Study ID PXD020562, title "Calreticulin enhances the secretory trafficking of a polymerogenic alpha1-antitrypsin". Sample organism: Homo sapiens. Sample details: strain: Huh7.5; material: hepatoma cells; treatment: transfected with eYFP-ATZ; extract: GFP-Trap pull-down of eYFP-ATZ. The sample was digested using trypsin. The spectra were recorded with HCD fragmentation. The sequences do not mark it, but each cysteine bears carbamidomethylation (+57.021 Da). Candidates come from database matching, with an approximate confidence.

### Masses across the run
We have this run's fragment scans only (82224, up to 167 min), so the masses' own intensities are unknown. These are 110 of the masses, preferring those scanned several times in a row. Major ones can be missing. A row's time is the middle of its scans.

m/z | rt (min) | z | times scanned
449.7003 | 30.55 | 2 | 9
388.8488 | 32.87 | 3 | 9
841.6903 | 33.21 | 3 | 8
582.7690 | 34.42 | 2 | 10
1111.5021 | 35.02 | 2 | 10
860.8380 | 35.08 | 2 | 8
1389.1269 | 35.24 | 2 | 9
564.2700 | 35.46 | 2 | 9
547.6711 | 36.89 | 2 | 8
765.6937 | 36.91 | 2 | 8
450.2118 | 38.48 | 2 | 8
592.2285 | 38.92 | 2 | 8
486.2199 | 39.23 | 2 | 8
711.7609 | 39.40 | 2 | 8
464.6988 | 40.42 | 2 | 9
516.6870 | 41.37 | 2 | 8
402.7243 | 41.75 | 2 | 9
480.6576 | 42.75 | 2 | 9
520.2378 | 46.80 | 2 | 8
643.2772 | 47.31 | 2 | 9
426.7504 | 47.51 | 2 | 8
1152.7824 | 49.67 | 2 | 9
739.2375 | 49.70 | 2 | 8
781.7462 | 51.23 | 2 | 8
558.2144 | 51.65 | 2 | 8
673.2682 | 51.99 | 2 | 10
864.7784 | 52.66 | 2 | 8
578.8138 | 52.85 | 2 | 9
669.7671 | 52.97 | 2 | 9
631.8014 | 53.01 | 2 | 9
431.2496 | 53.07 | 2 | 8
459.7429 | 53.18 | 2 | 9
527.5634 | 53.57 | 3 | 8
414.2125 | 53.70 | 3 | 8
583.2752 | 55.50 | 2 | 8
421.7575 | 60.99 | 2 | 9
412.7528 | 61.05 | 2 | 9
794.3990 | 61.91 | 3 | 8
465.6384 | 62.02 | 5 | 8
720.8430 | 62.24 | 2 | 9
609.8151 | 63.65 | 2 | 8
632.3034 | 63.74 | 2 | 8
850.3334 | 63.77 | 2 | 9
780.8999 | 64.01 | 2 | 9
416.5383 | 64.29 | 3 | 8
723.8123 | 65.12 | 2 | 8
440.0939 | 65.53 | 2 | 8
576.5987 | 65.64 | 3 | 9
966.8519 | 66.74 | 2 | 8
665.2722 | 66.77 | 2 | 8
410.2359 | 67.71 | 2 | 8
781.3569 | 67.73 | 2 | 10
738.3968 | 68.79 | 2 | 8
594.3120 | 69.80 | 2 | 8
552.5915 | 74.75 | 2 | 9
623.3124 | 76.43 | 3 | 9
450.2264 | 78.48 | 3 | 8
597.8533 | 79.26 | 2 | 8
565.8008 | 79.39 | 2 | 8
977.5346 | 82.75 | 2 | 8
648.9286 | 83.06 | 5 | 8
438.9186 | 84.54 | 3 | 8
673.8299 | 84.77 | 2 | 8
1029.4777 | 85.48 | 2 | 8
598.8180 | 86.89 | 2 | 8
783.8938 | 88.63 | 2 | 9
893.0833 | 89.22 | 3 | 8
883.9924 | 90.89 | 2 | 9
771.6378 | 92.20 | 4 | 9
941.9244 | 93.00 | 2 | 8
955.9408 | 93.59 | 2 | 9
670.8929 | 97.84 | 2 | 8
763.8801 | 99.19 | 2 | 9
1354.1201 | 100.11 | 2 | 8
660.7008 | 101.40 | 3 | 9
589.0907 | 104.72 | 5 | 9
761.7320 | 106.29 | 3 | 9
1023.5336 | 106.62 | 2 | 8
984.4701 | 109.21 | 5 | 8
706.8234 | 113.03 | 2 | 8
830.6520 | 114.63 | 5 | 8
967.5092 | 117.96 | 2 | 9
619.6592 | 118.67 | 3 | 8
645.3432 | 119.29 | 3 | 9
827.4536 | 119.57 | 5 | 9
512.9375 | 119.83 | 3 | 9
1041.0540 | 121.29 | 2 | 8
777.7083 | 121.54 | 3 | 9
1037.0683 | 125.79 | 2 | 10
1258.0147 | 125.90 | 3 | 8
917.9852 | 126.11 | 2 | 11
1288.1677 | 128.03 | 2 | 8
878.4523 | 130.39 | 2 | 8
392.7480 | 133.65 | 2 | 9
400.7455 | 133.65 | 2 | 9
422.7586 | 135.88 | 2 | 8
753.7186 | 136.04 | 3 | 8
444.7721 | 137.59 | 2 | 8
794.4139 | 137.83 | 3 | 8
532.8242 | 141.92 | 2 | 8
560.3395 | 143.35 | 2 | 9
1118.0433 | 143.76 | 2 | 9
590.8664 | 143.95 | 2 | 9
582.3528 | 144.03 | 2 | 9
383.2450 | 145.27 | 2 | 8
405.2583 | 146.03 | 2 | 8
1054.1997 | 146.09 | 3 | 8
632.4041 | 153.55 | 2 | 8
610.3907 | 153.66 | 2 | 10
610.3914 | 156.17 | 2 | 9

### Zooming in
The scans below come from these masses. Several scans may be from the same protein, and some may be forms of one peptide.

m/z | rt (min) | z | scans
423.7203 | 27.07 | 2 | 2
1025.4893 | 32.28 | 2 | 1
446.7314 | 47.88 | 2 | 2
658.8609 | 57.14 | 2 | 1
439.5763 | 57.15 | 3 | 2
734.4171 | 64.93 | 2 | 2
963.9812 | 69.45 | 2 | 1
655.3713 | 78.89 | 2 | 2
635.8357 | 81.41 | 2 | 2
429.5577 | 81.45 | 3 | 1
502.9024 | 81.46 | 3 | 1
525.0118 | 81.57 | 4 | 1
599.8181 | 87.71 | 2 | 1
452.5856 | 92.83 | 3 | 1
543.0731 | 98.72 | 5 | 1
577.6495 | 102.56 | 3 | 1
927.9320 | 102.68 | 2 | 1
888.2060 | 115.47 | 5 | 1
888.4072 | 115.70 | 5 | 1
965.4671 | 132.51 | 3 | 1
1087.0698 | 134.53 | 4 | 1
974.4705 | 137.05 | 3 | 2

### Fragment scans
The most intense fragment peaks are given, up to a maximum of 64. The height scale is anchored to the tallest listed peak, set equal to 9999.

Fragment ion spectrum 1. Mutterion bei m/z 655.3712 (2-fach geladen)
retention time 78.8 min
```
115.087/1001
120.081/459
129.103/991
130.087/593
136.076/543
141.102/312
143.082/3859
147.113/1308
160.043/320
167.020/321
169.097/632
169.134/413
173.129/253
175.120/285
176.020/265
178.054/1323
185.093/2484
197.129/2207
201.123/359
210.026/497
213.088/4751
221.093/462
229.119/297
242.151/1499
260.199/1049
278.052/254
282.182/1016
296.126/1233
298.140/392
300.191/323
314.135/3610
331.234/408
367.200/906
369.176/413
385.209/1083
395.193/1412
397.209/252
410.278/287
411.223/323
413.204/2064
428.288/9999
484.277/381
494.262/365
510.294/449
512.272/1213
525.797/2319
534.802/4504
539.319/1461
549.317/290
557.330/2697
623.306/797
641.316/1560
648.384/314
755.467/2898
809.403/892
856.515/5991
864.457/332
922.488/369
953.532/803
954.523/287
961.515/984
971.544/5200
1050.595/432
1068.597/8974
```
Fragment assignments: 147.113 [y1 +K]; 260.199 [y2 +L]; 331.234 [y3 +A]; 428.288 [y4 +P]; 557.330 [y5 +E]; 755.467 [y7 +VV]; 856.515 [y8 +T]; 971.544 [y9 +D]; 1068.597 [y10 +P]; 534.802 [y10^2]; 143.082 [b2 +AA]; 242.151 [b3 +V]; 129.103 [y1-H2O]; 130.087 [y1-NH3]; 410.278 [y4-H2O]; 539.319 [y5-H2O]; 953.532 [y9-H2O]; 954.523 [y9-NH3]; 1050.595 [y10-H2O]; 525.797 [y10-H2O^2]; 115.087 [a2]; 141.102 [internal PA-CO]; 169.097 [internal PA]; 169.134 [internal VP-CO]; 173.129 [internal TV-CO]; 185.093 [internal PD-CO]; 197.129 [internal VP]; 201.123 [internal TV]; 213.088 [internal PD]; 229.119 [internal VE]; 282.182 [internal PAL]; 296.126 [internal PDT-H2O]; 298.140 [internal EPA]; 300.191 [internal TVV]; 314.135 [internal PDT]; 397.209 [internal VEPA]; 411.223 [internal EPAL]; 413.204 [internal VPDT]; 512.272 [internal PDTVV]; 641.316 [internal PDTVVE]
Sequence: AAVPDTVVEPALK
Match confidence: 99%
Source protein: Villin-1 (VIL1, P09327)

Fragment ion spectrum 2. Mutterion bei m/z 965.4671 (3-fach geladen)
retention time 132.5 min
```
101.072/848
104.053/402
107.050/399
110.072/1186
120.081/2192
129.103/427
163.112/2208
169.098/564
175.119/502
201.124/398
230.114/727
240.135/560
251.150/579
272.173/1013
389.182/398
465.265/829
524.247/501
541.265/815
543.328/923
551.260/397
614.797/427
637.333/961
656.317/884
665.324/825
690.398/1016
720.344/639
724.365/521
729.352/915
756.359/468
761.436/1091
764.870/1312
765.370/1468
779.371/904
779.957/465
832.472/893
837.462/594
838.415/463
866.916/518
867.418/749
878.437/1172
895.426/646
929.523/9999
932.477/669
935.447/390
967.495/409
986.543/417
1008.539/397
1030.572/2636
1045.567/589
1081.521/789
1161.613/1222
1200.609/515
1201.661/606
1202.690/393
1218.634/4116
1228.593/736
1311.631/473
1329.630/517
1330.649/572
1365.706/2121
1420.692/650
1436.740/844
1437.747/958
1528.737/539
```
Fragment assignments: 175.119 [y1 +R]; 272.173 [y2 +P]; 543.328 [y5 +SAL]; 690.398 [y6 +F]; 761.436 [y7 +A]; 832.472 [y8 +A]; 929.523 [y9 +P]; 465.265 [y9^2]; 1030.572 [y10 +T]; 1161.613 [y11 +M]; 1218.634 [y12 +G]; 1365.706 [y13 +F]; 1436.740 [y14 +A]; 524.247 [b4]; 637.333 [b5 +L]; 724.365 [b6 +S]; 1081.521 [b9 +IED]; 541.265 [b9^2]; 1228.593 [b10 +F]; 614.797 [b10^2]; 1329.630 [b11 +T]; 665.324 [b11^2]; 729.352 [b12^2 +Q]; 1528.737 [b13 +A]; 764.870 [b13^2]; 866.916 [b15^2 +FG]; 1311.631 [b24^2]; 240.135 [b2-H2O]; 656.317 [b11-H2O^2]; 720.344 [b12-H2O^2]; 756.359 [b13-NH3^2]; 169.098 [internal PA]; 201.124 [internal LS]; 230.114 [internal TQ]; 251.150 [internal HL]; 101.072 [imm Q]; 104.053 [imm M]; 110.072 [imm H]; 120.081 [imm F]; 765.370 [b13^2 iso1]; 867.418 [b15^2 iso1]; 1437.747 [y14 iso1]
Sequence: KEEHLSIEDFTQAFGMTPAAFSALPR at M+1
Match confidence: 90%
Source protein: Villin-1 (VIL1, P09327)

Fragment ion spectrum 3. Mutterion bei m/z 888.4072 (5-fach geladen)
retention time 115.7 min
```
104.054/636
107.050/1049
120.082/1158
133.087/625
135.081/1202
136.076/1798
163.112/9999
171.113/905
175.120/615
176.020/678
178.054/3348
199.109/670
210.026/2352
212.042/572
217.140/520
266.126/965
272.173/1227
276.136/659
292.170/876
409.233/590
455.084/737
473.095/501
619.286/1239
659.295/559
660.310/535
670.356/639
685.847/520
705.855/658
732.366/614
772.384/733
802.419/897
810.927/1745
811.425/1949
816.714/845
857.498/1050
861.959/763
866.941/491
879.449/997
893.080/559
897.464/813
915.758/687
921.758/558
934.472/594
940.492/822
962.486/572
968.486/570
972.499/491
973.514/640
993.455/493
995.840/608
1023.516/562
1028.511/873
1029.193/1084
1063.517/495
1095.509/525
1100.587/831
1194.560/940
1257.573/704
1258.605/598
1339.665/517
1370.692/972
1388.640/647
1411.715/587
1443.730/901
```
Fragment assignments: 175.120 [y1 +R]; 619.286 [y6]; 732.366 [y7 +I]; 934.472 [y9 +TT]; 1063.517 [y10 +E]; 1194.560 [y11 +M]; 266.126 [b2 +HQ]; 816.714 [b22^3]; 921.758 [b25^3 +IDS]; 104.054 [imm M]; 120.082 [imm F]; 136.076 [imm Y]
Sequence: HQPVPQLQAHSTPHPDDFANDDIDSYMIAMETTIGNEGSR at M+3
Match confidence: 50%
Other contenders: HQPVPQLQAHSTPHPDDFAN[Deamidated]DDIDSYMIAMETTIGNEGSR at M+2 (prob. 5%); anything else (prob. 45%)
Either deamidation, or the instrument picked a heavier isotope.
Source protein: Cell cycle checkpoint control protein RAD9A (RAD9A, Q99638), if the peptide is right

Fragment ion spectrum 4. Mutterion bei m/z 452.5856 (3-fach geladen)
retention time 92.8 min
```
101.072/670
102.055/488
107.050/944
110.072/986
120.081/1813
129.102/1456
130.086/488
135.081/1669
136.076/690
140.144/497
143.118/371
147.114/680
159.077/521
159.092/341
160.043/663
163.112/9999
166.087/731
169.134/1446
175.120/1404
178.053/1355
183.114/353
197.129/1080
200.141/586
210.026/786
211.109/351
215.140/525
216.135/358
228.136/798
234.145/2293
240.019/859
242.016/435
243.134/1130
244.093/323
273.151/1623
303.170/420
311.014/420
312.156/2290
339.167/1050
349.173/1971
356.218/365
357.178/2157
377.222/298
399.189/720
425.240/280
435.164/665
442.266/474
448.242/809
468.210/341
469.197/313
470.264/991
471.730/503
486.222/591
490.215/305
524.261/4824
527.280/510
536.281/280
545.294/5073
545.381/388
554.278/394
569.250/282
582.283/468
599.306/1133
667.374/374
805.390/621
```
Fragment assignments: 147.114 [y1 +K]; 234.145 [y2 +S]; 349.173 [y3 +D]; 448.242 [y4 +V]; 545.294 [y5 +P]; 273.151 [y5^2]; 243.134 [b2 +IE]; 357.178 [b3 +N]; 470.264 [b4 +L]; 599.306 [b5 +E]; 129.102 [y1-H2O]; 130.086 [y1-NH3]; 216.135 [y2-H2O]; 166.087 [y3-H2O^2]; 527.280 [y5-H2O]; 339.167 [b3-H2O]; 582.283 [b5-NH3]; 215.140 [a2]; 442.266 [a4]; 312.156 [internal PVD]; 356.218 [internal LEL]; 399.189 [internal PVDS]; 486.222 [internal ENLE]; 102.055 [imm E]
Sequence: IENLELVPVDSK
Match confidence: 99%
Source protein: Villin-1 (VIL1, P09327)

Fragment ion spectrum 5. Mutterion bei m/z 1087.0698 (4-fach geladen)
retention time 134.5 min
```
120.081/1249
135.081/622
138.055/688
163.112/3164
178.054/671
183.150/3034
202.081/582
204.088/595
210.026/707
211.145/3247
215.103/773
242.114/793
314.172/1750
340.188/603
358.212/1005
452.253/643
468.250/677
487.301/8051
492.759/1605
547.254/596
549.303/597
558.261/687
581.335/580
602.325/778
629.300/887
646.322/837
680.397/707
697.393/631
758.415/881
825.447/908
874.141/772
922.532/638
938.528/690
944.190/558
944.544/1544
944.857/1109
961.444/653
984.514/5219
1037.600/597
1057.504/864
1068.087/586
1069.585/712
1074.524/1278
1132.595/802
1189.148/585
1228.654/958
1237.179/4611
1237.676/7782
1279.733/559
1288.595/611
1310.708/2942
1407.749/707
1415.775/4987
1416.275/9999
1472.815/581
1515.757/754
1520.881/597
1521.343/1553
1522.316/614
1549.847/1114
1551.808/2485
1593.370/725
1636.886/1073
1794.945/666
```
Fragment assignments: 487.301 [y4]; 602.325 [y5 +D]; 758.415 [y7 +GV]; 984.514 [y9 +PE]; 492.759 [y9^2]; 549.303 [y10^2 +L]; 1551.808 [y14]; 1237.179 [y22^2]; 1310.708 [y23^2 +F]; 874.141 [y23^3]; 1415.775 [y25^2 +PI]; 944.190 [y25^3]; 215.103 [b2 +VD]; 314.172 [b3 +V]; 646.322 [b6 +FNA]; 961.444 [b9 +NSN]; 1074.524 [b10 +L]; 1515.757 [b15]; 1228.654 [y22-NH3^2]; 558.261 [b5-NH3]; 629.300 [b6-NH3]; 1057.504 [b10-NH3]; 1288.595 [b13-NH3]; 183.150 [internal PL-CO]; 202.081 [internal NS]; 211.145 [internal PL]; 242.114 [internal SGP]; 340.188 [internal PLE]; 358.212 [internal PIF]; 468.250 [internal PLEQ]; 581.335 [internal PLEQL]; 680.397 [internal PLEQLV]; 697.393 [internal PIFPLE]; 120.081 [imm F]; 1237.676 [y22^2 iso1]; 1416.275 [y25^2 iso1]
Sequence: VDVFNANSNLSSGPLPIFPLEQLVNKPVEELPEGVDPSRK
Match confidence: 90%
Source protein: Villin-1 (VIL1, P09327)

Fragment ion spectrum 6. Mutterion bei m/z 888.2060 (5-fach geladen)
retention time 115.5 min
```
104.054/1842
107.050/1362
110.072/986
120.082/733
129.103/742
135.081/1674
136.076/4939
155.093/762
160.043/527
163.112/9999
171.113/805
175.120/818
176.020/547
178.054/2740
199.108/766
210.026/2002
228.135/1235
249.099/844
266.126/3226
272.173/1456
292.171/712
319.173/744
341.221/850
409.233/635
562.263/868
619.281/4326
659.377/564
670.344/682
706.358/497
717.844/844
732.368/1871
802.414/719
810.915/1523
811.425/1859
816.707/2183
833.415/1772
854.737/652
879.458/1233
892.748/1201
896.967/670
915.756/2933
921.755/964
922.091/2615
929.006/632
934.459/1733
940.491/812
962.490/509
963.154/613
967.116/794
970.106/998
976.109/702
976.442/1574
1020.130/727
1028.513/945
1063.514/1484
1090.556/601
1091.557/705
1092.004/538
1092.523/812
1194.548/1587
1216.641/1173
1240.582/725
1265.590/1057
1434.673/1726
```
Fragment assignments: 175.120 [y1 +R]; 319.173 [y3 +GS]; 562.263 [y5 +NE]; 619.281 [y6 +G]; 732.368 [y7 +I]; 833.415 [y8 +T]; 934.459 [y9 +T]; 1063.514 [y10 +E]; 1194.548 [y11 +M]; 1265.590 [y12 +A]; 266.126 [b2 +HQ]; 816.707 [b22^3]; 892.748 [b24^3 +ID]; 921.755 [b25^3 +S]; 976.109 [b26^3 +Y]; 249.099 [b2-NH3]; 104.054 [imm M]; 110.072 [imm H]; 120.082 [imm F]; 136.076 [imm Y]; 922.091 [b25^3 iso1]; 976.442 [b26^3 iso1]
Sequence: HQPVPQLQAHSTPHPDDFANDDIDSYMIAMETTIGNEGSR at M+2
Match confidence: 70%
Other contenders: HQPVPQLQAHSTPHPDDFAN[Deamidated]DDIDSYMIAMETTIGNEGSR at M+1 (prob. 10%); HQPVPQ[Deamidated]LQAHSTPHPDDFANDDIDSYMIAMETTIGNEGSR at M+1 (prob. 5%); anything else (prob. 15%)
Either deamidation, or the instrument picked a heavier isotope.
Source protein: Cell cycle checkpoint control protein RAD9A (RAD9A, Q99638)

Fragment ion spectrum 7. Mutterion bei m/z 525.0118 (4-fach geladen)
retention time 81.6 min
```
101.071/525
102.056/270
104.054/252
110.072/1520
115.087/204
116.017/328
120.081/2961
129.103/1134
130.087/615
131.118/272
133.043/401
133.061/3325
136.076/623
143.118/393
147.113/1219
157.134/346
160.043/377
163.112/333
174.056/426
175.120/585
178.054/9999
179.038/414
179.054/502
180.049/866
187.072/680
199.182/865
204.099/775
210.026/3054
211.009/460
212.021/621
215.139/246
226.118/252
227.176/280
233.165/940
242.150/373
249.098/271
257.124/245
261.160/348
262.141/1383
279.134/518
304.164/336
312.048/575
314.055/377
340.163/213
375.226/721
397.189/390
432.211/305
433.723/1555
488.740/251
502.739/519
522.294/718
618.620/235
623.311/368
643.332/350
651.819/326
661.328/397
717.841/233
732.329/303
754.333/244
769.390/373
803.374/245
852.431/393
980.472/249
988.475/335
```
Fragment assignments: 147.113 [y1 +K]; 262.141 [y2 +D]; 375.226 [y3 +I]; 522.294 [y4 +F]; 852.431 [y7 +GCL]; 803.374 [y13^2]; 227.176 [b2 +II]; 502.739 [b8^2]; 623.311 [b10^2 +LQ]; 651.819 [b11^2 +G]; 129.103 [y1-H2O]; 130.087 [y1-NH3]; 199.182 [a2]; 101.071 [imm Q]; 102.056 [imm E]; 104.054 [imm M]; 110.072 [imm H]; 120.081 [imm F]; 133.043 [imm C(cam)]
Sequence: IIQHEMDHLQGCLFIDK
Match confidence: 99%
Source protein: Peptide deformylase, mitochondrial (PDF, Q9HBH1)

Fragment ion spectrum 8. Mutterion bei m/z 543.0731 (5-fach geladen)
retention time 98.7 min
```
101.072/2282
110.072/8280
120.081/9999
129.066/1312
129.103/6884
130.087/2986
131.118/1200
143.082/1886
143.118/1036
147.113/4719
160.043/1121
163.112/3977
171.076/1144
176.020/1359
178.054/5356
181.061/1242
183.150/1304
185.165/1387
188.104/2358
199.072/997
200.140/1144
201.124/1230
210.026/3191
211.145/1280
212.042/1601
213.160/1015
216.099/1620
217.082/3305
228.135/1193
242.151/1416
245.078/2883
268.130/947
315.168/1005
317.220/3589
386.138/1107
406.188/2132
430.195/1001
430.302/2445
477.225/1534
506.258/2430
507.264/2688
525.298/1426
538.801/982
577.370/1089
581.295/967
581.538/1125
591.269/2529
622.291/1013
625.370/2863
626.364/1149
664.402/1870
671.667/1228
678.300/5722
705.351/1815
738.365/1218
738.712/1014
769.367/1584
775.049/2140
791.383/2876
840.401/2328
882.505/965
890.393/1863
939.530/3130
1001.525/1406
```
Fragment assignments: 147.113 [y1 +K]; 317.220 [y3 +GL]; 430.302 [y4 +L]; 577.370 [y5 +F]; 664.402 [y6 +S]; 882.505 [y8 +AF]; 939.530 [y9 +G]; 538.801 [y10^2 +H]; 216.099 [b2 +NT]; 129.103 [y1-H2O]; 130.087 [y1-NH3]; 199.072 [b2-NH3]; 188.104 [a2]; 101.072 [imm Q]; 110.072 [imm H]; 120.081 [imm F]
Sequence: NTGVQVTHNHVEDGFHGAFSFLGLK
Match confidence: 90%
Source protein: Arylacetamide deacetylase (AADAC, P22760)

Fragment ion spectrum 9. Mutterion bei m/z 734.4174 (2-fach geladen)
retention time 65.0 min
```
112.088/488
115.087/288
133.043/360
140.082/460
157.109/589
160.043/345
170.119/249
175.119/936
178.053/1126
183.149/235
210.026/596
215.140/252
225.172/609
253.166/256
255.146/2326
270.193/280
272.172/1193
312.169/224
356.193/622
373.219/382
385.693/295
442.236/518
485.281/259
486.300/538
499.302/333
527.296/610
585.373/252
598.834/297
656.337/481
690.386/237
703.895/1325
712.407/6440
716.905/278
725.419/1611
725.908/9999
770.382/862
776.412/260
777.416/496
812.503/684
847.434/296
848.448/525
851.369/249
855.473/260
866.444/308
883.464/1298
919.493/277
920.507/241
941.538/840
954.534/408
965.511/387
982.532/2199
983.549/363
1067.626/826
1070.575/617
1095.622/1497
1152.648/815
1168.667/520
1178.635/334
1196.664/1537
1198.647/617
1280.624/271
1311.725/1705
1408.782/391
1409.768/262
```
Fragment assignments: 175.119 [y1 +R]; 272.172 [y2 +P]; 373.219 [y3 +T]; 486.300 [y4 +I]; 585.373 [y5 +V]; 812.503 [y7 +NL]; 941.538 [y8 +E]; 1070.575 [y9 +E]; 1198.647 [y10 +Q]; 1311.725 [y11 +L]; 270.193 [b2 +RL]; 527.296 [b4 +QE]; 656.337 [b5 +E]; 770.382 [b6 +N]; 385.693 [b6^2]; 883.464 [b7 +L]; 442.236 [b7^2]; 982.532 [b8 +V]; 1095.622 [b9 +I]; 1196.664 [b10 +T]; 598.834 [b10^2]; 157.109 [y1-H2O]; 255.146 [y2-NH3]; 356.193 [y3-NH3]; 253.166 [b2-NH3]; 866.444 [b7-NH3]; 965.511 [b8-NH3]; 499.302 [a4]; 855.473 [a7]; 954.534 [a8]; 1067.626 [a9]; 1168.667 [a10]; 725.419 [precursor-H2O^2]; 725.908 [precursor-NH3^2]; 215.140 [internal IT]; 112.088 [imm R-NH3]
Sequence: RLQEENLVITPR
Match confidence: 99%
Source protein: Villin-1 (VIL1, P09327)

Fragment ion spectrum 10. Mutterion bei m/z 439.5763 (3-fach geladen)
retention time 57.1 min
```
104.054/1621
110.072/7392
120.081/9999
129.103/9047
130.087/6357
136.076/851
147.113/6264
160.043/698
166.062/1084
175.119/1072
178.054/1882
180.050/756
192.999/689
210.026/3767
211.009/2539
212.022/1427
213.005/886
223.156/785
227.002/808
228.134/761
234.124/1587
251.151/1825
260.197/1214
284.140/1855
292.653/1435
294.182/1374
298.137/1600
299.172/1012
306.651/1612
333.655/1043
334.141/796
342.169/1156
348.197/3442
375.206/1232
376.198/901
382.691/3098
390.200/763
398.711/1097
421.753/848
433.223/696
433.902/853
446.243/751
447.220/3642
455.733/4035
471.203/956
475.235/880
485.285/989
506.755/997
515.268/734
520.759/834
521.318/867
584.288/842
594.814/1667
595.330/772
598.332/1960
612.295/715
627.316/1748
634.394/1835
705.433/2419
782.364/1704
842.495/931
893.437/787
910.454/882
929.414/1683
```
Fragment assignments: 147.113 [y1 +K]; 260.197 [y2 +I]; 634.394 [y5 +LNF]; 705.433 [y6 +A]; 842.495 [y7 +H]; 421.753 [y7^2]; 594.814 [y11^2]; 475.235 [b5]; 612.295 [b6 +H]; 306.651 [b6^2]; 342.169 [b7^2 +A]; 398.711 [b8^2 +L]; 910.454 [b9 +N]; 455.733 [b9^2]; 129.103 [y1-H2O]; 130.087 [y1-NH3]; 298.137 [b6-NH3^2]; 333.655 [b7-NH3^2]; 390.200 [b8-NH3^2]; 893.437 [b9-NH3]; 447.220 [b9-NH3^2]; 520.759 [b10-NH3^2]; 433.902 [precursor-NH3^3]; 228.134 [internal LN]; 299.172 [internal ALN]; 375.206 [internal LNF]; 446.243 [internal ALNF]; 104.054 [imm M]; 110.072 [imm H]; 120.081 [imm F]
Sequence: KGAMSHALNFIK
Match confidence: 99%
Source protein: Villin-1 (VIL1, P09327)

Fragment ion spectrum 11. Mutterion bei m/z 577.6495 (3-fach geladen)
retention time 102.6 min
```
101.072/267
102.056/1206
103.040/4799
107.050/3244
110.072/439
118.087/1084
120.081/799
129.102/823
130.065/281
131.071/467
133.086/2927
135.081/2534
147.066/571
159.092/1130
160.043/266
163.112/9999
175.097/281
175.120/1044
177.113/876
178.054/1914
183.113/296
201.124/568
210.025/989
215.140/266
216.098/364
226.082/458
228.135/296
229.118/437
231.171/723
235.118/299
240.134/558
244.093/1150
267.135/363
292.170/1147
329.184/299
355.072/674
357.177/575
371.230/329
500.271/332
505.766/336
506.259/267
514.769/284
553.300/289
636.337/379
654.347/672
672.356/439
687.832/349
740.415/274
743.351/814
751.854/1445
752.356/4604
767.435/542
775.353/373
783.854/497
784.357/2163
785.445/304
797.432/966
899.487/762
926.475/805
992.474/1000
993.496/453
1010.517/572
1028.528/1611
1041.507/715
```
Fragment assignments: 215.140 [b2 +TI]; 329.184 [b3 +N]; 1028.528 [b9]; 129.102 [y1-H2O]; 201.124 [y2-NH3]; 1010.517 [b9-H2O]; 101.072 [imm Q]; 102.056 [imm E]
Sequence: TINEVETQILTRDAK
Match confidence: 40%
Other contenders: TVFPSREFWHRLR (prob. 5%); anything else (prob. 55%)
Another sequence also explains some of the peaks.
Source protein: Alpha-actinin-2 (ACTN2, P35609), if the peptide is right

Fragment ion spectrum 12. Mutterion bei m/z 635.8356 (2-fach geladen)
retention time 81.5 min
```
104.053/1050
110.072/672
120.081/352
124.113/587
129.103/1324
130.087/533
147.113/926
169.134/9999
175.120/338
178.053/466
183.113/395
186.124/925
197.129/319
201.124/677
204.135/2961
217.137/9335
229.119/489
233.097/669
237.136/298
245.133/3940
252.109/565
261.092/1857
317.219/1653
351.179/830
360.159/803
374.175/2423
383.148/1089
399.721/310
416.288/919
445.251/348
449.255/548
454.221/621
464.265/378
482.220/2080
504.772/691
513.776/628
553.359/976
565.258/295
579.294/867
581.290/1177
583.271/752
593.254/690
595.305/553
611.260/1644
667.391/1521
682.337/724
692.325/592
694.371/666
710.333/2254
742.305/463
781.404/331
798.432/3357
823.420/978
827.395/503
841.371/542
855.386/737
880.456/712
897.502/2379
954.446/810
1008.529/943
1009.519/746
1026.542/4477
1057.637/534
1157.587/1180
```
Fragment assignments: 147.113 [y1 +K]; 204.135 [y2 +G]; 317.219 [y3 +L]; 416.288 [y4 +V]; 667.391 [y6 +NH]; 798.432 [y7 +M]; 399.721 [y7^2]; 897.502 [y8 +V]; 449.255 [y8^2]; 1026.542 [y9 +E]; 513.776 [y9^2]; 1157.587 [y10 +M]; 579.294 [y10^2]; 245.133 [b2 +LM]; 374.175 [b3 +E]; 855.386 [b7]; 129.103 [y1-H2O]; 130.087 [y1-NH3]; 186.124 [y2-H2O]; 781.404 [y7-NH3]; 1008.529 [y9-H2O]; 1009.519 [y9-NH3]; 504.772 [y9-H2O^2]; 217.137 [a2]; 827.395 [a7]; 201.124 [internal EV-CO]; 229.119 [internal EV]; 233.097 [internal ME-CO]; 237.136 [internal HV]; 252.109 [internal NH]; 261.092 [internal ME]; 351.179 [internal NHV]; 360.159 [internal MEV]; 383.148 [internal MNH]; 464.265 [internal NHVL]; 482.220 [internal VMNH]; 104.053 [imm M]; 110.072 [imm H]
Sequence: LMEVMNHVLGK
Match confidence: 99%
Source protein: Villin-1 (VIL1, P09327)

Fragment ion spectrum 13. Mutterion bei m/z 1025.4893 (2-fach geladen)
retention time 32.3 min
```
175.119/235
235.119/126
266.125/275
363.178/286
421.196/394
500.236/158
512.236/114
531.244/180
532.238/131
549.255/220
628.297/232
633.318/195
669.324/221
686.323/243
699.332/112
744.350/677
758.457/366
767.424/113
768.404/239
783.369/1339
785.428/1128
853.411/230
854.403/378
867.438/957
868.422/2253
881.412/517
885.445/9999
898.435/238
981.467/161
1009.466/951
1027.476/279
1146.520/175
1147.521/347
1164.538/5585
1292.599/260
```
Fragment assignments: nothing assigned
Sequence: unassigned

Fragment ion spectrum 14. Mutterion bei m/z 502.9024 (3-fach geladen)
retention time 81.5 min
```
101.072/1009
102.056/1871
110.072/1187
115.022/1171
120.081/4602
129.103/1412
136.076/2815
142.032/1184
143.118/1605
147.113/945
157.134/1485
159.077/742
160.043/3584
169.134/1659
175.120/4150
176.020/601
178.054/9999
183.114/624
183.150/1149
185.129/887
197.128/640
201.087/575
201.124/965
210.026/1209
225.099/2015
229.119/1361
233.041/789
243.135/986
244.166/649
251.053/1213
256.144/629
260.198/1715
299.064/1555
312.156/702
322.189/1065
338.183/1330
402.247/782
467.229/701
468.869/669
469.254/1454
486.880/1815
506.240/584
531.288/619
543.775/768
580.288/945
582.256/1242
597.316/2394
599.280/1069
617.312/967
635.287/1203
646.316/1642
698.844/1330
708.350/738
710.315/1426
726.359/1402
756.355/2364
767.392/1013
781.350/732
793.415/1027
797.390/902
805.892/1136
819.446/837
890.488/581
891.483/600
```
Fragment assignments: 175.120 [y1 +R]; 322.189 [y2 +F]; 469.254 [y3 +F]; 597.316 [y4 +Q]; 726.359 [y5 +E]; 797.390 [y6 +A]; 225.099 [b2 +SH]; 338.183 [b3 +I]; 467.229 [b4 +E]; 582.256 [b5 +D]; 710.315 [b6 +Q]; 781.350 [b7 +A]; 580.288 [y4-NH3]; 708.350 [y5-H2O]; 101.072 [imm Q]; 102.056 [imm E]; 110.072 [imm H]; 120.081 [imm F]
Sequence: SHIEDQAEQFFR
Match confidence: 99%
Source protein: GPI-anchor transamidase (PIGK, Q92643)

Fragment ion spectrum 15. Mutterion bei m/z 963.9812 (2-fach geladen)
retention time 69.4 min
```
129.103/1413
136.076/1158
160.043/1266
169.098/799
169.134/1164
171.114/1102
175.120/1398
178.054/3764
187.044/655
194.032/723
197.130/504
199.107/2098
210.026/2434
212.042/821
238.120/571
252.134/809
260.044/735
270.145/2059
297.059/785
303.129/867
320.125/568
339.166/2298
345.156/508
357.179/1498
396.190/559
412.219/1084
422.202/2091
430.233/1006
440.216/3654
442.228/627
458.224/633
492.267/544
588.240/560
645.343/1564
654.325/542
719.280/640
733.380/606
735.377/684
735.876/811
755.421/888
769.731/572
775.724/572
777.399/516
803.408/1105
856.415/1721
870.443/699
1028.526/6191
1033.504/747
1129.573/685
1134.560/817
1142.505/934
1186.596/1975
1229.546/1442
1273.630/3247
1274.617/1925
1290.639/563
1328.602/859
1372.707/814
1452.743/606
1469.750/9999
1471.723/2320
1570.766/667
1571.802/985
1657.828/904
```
Fragment assignments: 175.120 [y1 +R]; 645.343 [y5]; 803.408 [y7 +AS]; 1028.526 [y9 +PQ]; 1129.573 [y10 +T]; 1186.596 [y11 +G]; 1273.630 [y12 +S]; 1372.707 [y13 +V]; 1469.750 [y14 +P]; 735.377 [y14^2]; 1657.828 [y16 +ST]; 199.107 [b2 +TP]; 270.145 [b3 +A]; 357.179 [b4 +S]; 458.224 [b5 +T]; 777.399 [y15-NH3^2]; 856.415 [y17-NH3^2]; 252.134 [b3-H2O]; 339.166 [b4-H2O]; 440.216 [b5-H2O]; 171.114 [a2]; 430.233 [a5]; 169.098 [internal PA]; 169.134 [internal PV-CO]; 197.130 [internal PV]; 442.228 [internal PVSGT]; 735.876 [y14^2 iso1]
Sequence: TPASTPVSGTPQASPMIER
Match confidence: 99%
Source protein: BAR/IMD domain-containing adapter protein 2-like 1 (BAIAP2L1, Q9UHR4)

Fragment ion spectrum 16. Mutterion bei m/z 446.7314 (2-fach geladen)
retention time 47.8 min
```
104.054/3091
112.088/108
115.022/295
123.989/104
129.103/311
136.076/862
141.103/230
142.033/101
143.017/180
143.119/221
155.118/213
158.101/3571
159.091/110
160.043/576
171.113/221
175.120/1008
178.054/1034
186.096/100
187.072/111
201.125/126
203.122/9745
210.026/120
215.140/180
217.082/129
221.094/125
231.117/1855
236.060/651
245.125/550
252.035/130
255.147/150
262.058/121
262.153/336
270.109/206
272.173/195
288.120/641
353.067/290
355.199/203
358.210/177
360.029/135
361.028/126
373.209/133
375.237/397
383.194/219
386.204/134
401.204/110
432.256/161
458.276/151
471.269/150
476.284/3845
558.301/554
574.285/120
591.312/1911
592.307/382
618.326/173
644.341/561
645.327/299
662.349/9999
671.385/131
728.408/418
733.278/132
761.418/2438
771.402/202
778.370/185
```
Fragment assignments: 175.120 [y1 +R]; 262.153 [y2 +S]; 375.237 [y3 +I]; 476.284 [y4 +T]; 591.312 [y5 +D]; 662.349 [y6 +A]; 761.418 [y7 +V]; 231.117 [b2 +MV]; 245.125 [y2-NH3]; 358.210 [y3-NH3]; 458.276 [y4-H2O]; 574.285 [y5-NH3]; 644.341 [y6-H2O]; 645.327 [y6-NH3]; 203.122 [a2]; 143.119 [internal VA-CO]; 171.113 [internal VA]; 187.072 [internal AD]; 201.125 [internal IS]; 215.140 [internal TI]; 217.082 [internal DT]; 270.109 [internal ADT-H2O]; 288.120 [internal ADT]; 401.204 [internal ADTI]; 104.054 [imm M]; 112.088 [imm R-NH3]
Sequence: MVADTISR
Match confidence: 99%
Source protein: Villin-1 (VIL1, P09327)

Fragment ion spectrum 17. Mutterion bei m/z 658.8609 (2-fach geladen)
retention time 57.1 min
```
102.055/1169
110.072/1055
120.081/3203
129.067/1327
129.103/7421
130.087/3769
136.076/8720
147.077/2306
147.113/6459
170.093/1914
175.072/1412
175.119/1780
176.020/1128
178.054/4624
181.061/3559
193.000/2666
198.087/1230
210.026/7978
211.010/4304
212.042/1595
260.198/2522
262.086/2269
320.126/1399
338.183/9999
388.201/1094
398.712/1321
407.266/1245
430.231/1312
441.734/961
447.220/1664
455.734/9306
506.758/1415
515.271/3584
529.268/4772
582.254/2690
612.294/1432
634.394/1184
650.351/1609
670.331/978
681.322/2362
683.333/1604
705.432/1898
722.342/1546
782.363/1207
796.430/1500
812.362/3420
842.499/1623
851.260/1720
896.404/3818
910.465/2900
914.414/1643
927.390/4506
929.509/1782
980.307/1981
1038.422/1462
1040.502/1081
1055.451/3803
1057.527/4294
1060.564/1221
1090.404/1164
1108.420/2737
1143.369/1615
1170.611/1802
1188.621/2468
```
Same neutral mass as scan 10, in a different charge state and at about the same time. Recurring here: scan 10's b6, b8^2, b9, b9^2, y1, y2, y5 and y6.
Fragment assignments: 147.113 [y1 +K]; 260.198 [y2 +I]; 407.266 [y3 +F]; 634.394 [y5 +LN]; 705.432 [y6 +A]; 1060.564 [y9 +MSH]; 1188.621 [y11 +GA]; 388.201 [b4]; 612.294 [b6 +SH]; 683.333 [b7 +A]; 398.712 [b8^2 +L]; 910.465 [b9 +N]; 455.734 [b9^2]; 1057.527 [b10 +F]; 529.268 [b10^2]; 1170.611 [b11 +I]; 129.103 [y1-H2O]; 130.087 [y1-NH3]; 447.220 [b9-NH3^2]; 1040.502 [b10-NH3]; 650.351 [precursor-NH3^2]; 110.072 [imm H]; 120.081 [imm F]
Sequence: KGAMSHALNFIK
Match confidence: 99%
Source protein: Villin-1 (VIL1, P09327)

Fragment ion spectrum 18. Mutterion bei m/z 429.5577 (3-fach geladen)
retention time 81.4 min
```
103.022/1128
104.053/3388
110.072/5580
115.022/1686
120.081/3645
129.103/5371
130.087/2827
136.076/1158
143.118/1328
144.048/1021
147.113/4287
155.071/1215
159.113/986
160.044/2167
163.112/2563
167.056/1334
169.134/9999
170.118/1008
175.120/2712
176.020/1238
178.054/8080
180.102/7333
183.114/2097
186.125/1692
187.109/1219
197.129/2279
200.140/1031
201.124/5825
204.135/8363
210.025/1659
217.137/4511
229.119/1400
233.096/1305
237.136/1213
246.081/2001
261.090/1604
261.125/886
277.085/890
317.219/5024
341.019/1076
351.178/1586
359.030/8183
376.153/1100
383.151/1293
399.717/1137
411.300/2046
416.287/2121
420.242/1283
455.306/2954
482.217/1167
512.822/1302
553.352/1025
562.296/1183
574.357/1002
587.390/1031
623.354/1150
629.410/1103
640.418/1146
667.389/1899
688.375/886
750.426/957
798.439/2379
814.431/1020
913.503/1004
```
Compared with scan 12, the neutral mass is about 15.99 Da heavier. The peaks in common include that scan's y1, y2, y3, y4, y6, y7 and y7^2. Moved by the same mass: scan 12's b2 to 261.125.
Fragment assignments: 147.113 [y1 +K]; 204.135 [y2 +G]; 317.219 [y3 +L]; 159.113 [y3^2]; 416.287 [y4 +V]; 553.352 [y5 +H]; 667.389 [y6 +N]; 798.439 [y7 +M]; 399.717 [y7^2]; 261.125 [b2 +LM[Oxidation]]; 129.103 [y1-H2O]; 130.087 [y1-NH3]; 186.125 [y2-H2O]; 187.109 [y2-NH3]; 197.129 [b2-CH4SO]; 351.178 [internal NHV]; 376.153 [internal M[Oxidation]EV]; 383.151 [internal MNH]; 482.217 [internal VMNH]; 104.053 [imm M]; 110.072 [imm H]
Sequence: LM[Oxidation]EVMNHVLGK
Match confidence: 90%
Other contenders: LMEVM[Oxidation]NHVLGK (prob. 10%)
Positional isomers that this scan does not fully resolve.
Source protein: Villin-1 (VIL1, P09327)

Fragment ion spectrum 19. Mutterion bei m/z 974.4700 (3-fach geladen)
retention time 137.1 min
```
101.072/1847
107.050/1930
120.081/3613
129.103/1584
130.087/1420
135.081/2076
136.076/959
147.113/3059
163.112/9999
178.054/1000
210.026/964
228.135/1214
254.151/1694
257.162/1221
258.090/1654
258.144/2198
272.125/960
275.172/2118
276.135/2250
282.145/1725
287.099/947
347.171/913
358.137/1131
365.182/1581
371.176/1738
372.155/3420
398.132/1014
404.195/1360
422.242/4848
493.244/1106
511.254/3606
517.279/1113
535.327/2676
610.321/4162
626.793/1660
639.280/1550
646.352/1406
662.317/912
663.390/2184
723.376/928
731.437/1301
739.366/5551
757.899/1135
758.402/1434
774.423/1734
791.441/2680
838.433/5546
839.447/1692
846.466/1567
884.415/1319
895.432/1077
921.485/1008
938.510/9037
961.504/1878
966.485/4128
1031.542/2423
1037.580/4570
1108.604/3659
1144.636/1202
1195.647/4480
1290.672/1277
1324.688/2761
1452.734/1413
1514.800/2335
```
Fragment assignments: 147.113 [y1 +K]; 275.172 [y2 +Q]; 422.242 [y3 +F]; 535.327 [y4 +L]; 663.390 [y5 +Q]; 791.441 [y6 +Q]; 938.510 [y7 +F]; 1037.580 [y8 +V]; 1108.604 [y9 +A]; 1195.647 [y10 +S]; 1324.688 [y11 +E]; 1452.734 [y13 +GA]; 372.155 [b3 +[Gln->pyro-Glu]-QYP]; 884.415 [b8]; 129.103 [y1-H2O]; 130.087 [y1-NH3]; 257.162 [y2-H2O]; 258.144 [y2-NH3]; 646.352 [y5-NH3]; 774.423 [y6-NH3]; 921.485 [y7-NH3]; 639.280 [b6-H2O]; 228.135 [internal QV]; 276.135 [internal FQ]; 282.145 [internal PPS]; 287.099 [internal NDG]; 358.137 [internal QND]; 404.195 [internal FQQ]; 511.254 [internal PPSTQ]; 517.279 [internal FQQL]; 610.321 [internal PPSTQV]; 101.072 [imm Q]; 120.081 [imm F]; 136.076 [imm Y]
Sequence: [Gln->pyro-Glu]-QYPPSTQVEVQNDGAESAVFQQLFQK
Match confidence: 99%
Source protein: Villin-1 (VIL1, P09327)

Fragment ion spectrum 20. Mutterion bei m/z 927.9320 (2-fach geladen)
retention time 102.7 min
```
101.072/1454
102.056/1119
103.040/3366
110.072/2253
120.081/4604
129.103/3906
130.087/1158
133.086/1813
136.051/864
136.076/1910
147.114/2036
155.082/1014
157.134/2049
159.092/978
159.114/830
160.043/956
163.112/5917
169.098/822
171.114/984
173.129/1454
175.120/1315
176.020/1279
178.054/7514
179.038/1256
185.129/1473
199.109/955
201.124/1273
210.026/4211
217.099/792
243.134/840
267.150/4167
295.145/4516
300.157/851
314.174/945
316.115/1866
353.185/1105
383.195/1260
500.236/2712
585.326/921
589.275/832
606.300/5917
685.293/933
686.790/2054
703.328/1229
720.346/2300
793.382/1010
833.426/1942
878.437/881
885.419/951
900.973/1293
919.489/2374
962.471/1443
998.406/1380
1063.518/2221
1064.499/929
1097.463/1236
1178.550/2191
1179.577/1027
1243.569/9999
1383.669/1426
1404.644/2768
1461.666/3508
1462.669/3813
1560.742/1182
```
Fragment assignments: 175.120 [y1 +R]; 606.300 [y5]; 720.346 [y6 +N]; 833.426 [y7 +I]; 962.471 [y8 +E]; 1063.518 [y9 +T]; 1178.550 [y10 +D]; 1404.644 [y12 +PE]; 1461.666 [y13 +G]; 1560.742 [y14 +V]; 295.145 [b2 +FF]; 589.275 [y5-NH3]; 267.150 [a2]; 383.195 [internal VGPE]; 102.056 [imm E]; 120.081 [imm F]; 136.076 [imm Y]; 1462.669 [y13 iso1]
Sequence: FFVGPEDTEINPGNYR
Match confidence: 99%
Source protein: Inositol hexakisphosphate and diphosphoinositol-pentakisphosphate kinase 2 (PPIP5K2, O43314)

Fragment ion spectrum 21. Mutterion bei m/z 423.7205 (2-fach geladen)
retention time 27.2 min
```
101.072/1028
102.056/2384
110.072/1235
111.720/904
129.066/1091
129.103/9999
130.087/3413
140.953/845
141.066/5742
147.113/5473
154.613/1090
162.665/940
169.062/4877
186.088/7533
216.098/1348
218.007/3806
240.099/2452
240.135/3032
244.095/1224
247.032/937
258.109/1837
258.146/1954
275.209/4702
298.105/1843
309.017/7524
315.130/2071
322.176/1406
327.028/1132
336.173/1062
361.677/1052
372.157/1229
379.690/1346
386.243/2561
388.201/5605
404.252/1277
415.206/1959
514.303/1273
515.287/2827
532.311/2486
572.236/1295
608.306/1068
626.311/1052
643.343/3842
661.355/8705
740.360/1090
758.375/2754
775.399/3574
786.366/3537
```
Fragment assignments: 147.113 [y1 +K]; 275.209 [y2 +K]; 404.252 [y3 +E]; 532.311 [y4 +Q]; 661.355 [y5 +E]; 775.399 [y6 +N]; 388.201 [y6^2]; 186.088 [b2 +AN]; 315.130 [b3 +E]; 572.236 [b5 +QE]; 129.103 [y1-H2O]; 130.087 [y1-NH3]; 386.243 [y3-H2O]; 514.303 [y4-H2O]; 515.287 [y4-NH3]; 258.146 [y4-NH3^2]; 643.343 [y5-H2O]; 322.176 [y5-H2O^2]; 758.375 [y6-NH3]; 379.690 [y6-NH3^2]; 169.062 [b2-NH3]; 298.105 [b3-NH3]; 415.206 [precursor-NH3^2]; 216.098 [internal NE-CO]; 240.099 [internal EQ-H2O]; 244.095 [internal NE]; 258.109 [internal EQ]; 101.072 [imm Q]; 102.056 [imm E]
Sequence: ANEQEKK
Match confidence: 99%
Source protein: Villin-1 (VIL1, P09327)

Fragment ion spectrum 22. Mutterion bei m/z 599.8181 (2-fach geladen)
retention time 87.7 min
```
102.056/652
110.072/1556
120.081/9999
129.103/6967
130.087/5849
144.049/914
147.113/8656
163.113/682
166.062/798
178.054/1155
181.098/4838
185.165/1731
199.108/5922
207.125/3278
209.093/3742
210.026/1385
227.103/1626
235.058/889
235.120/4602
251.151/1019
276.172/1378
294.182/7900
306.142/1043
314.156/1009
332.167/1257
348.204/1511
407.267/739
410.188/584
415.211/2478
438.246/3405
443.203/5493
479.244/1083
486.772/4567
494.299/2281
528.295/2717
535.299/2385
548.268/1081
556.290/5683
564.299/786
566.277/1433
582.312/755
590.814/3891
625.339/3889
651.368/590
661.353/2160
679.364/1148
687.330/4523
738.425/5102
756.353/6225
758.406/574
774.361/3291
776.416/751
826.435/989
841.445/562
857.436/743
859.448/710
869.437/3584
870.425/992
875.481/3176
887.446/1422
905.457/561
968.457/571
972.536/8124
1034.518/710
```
Fragment assignments: 147.113 [y1 +K]; 294.182 [y2 +F]; 407.267 [y3 +I]; 494.299 [y4 +S]; 625.339 [y5 +M]; 738.425 [y6 +L]; 875.481 [y7 +H]; 438.246 [y7^2]; 972.536 [y8 +P]; 486.772 [y8^2]; 535.299 [y9^2 +P]; 227.103 [b2 +EP]; 905.457 [b8]; 129.103 [y1-H2O]; 130.087 [y1-NH3]; 276.172 [y2-H2O]; 209.093 [b2-H2O]; 306.142 [b3-H2O]; 443.203 [b4-H2O]; 556.290 [b5-H2O]; 687.330 [b6-H2O]; 774.361 [b7-H2O]; 887.446 [b8-H2O]; 1034.518 [b9-H2O]; 102.056 [a1]; 199.108 [a2]; 590.814 [precursor-H2O^2]; 207.125 [internal PH-CO]; 235.120 [internal PH]; 251.151 [internal HL]; 314.156 [internal LMS-H2O]; 332.167 [internal LMS]; 348.204 [internal PHL]; 479.244 [internal PHLM]; 566.277 [internal PHLMS]; 679.364 [internal PHLMSI]; 110.072 [imm H]; 120.081 [imm F]
Sequence: EPPHLMSIFK
Match confidence: 99%
Source protein: Villin-1 (VIL1, P09327)

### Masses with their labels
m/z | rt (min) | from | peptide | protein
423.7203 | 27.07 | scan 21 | ANEQEKK | VIL1
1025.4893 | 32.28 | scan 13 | not assigned | -
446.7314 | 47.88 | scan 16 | MVADTISR | VIL1
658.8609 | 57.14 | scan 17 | KGAMSHALNFIK | VIL1
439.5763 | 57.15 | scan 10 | KGAMSHALNFIK | VIL1
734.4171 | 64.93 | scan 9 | RLQEENLVITPR | VIL1
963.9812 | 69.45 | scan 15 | TPASTPVSGTPQASPMIER | BAIAP2L1
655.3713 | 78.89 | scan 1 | AAVPDTVVEPALK | VIL1
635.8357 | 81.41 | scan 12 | LMEVMNHVLGK | VIL1
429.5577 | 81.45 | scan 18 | LM[Oxidation]EVMNHVLGK (site uncertain) | VIL1
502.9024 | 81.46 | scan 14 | SHIEDQAEQFFR | PIGK
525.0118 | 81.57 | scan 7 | IIQHEMDHLQGCLFIDK | PDF
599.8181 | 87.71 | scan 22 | EPPHLMSIFK | VIL1
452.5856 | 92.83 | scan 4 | IENLELVPVDSK | VIL1
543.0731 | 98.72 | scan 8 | NTGVQVTHNHVEDGFHGAFSFLGLK | AADAC
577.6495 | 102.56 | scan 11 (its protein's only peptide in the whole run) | TINEVETQILTRDAK (only a guess) | ACTN2, if the peptide is right (rests on one peptide)
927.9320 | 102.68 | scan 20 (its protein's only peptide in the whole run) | FFVGPEDTEINPGNYR | PPIP5K2 (rests on one peptide)
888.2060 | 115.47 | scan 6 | HQPVPQLQAHSTPHPDDFANDDIDSYMIAMETTIGNEGSR at M+2 (uncertain) | RAD9A
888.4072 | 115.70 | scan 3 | HQPVPQLQAHSTPHPDDFANDDIDSYMIAMETTIGNEGSR at M+3 (uncertain) | RAD9A, if the peptide is right
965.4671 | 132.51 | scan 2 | KEEHLSIEDFTQAFGMTPAAFSALPR at M+1 | VIL1
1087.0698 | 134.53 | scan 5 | VDVFNANSNLSSGPLPIFPLEQLVNKPVEELPEGVDPSRK | VIL1
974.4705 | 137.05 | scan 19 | [Gln->pyro-Glu]-QYPPSTQVEVQNDGAESAVFQQLFQK | VIL1

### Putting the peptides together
- Scans 1, 2, 4, 5, 9, 10, 12, 16, 17, 18, 19, 21 and 22: 11 peptides of Villin-1 (VIL1, P09327). These scans cover residues 222-232, 238-250, 303-320, 323-348, 405-416, 484-493, 572-579, 609-620 and 750-814 of its 827 residues.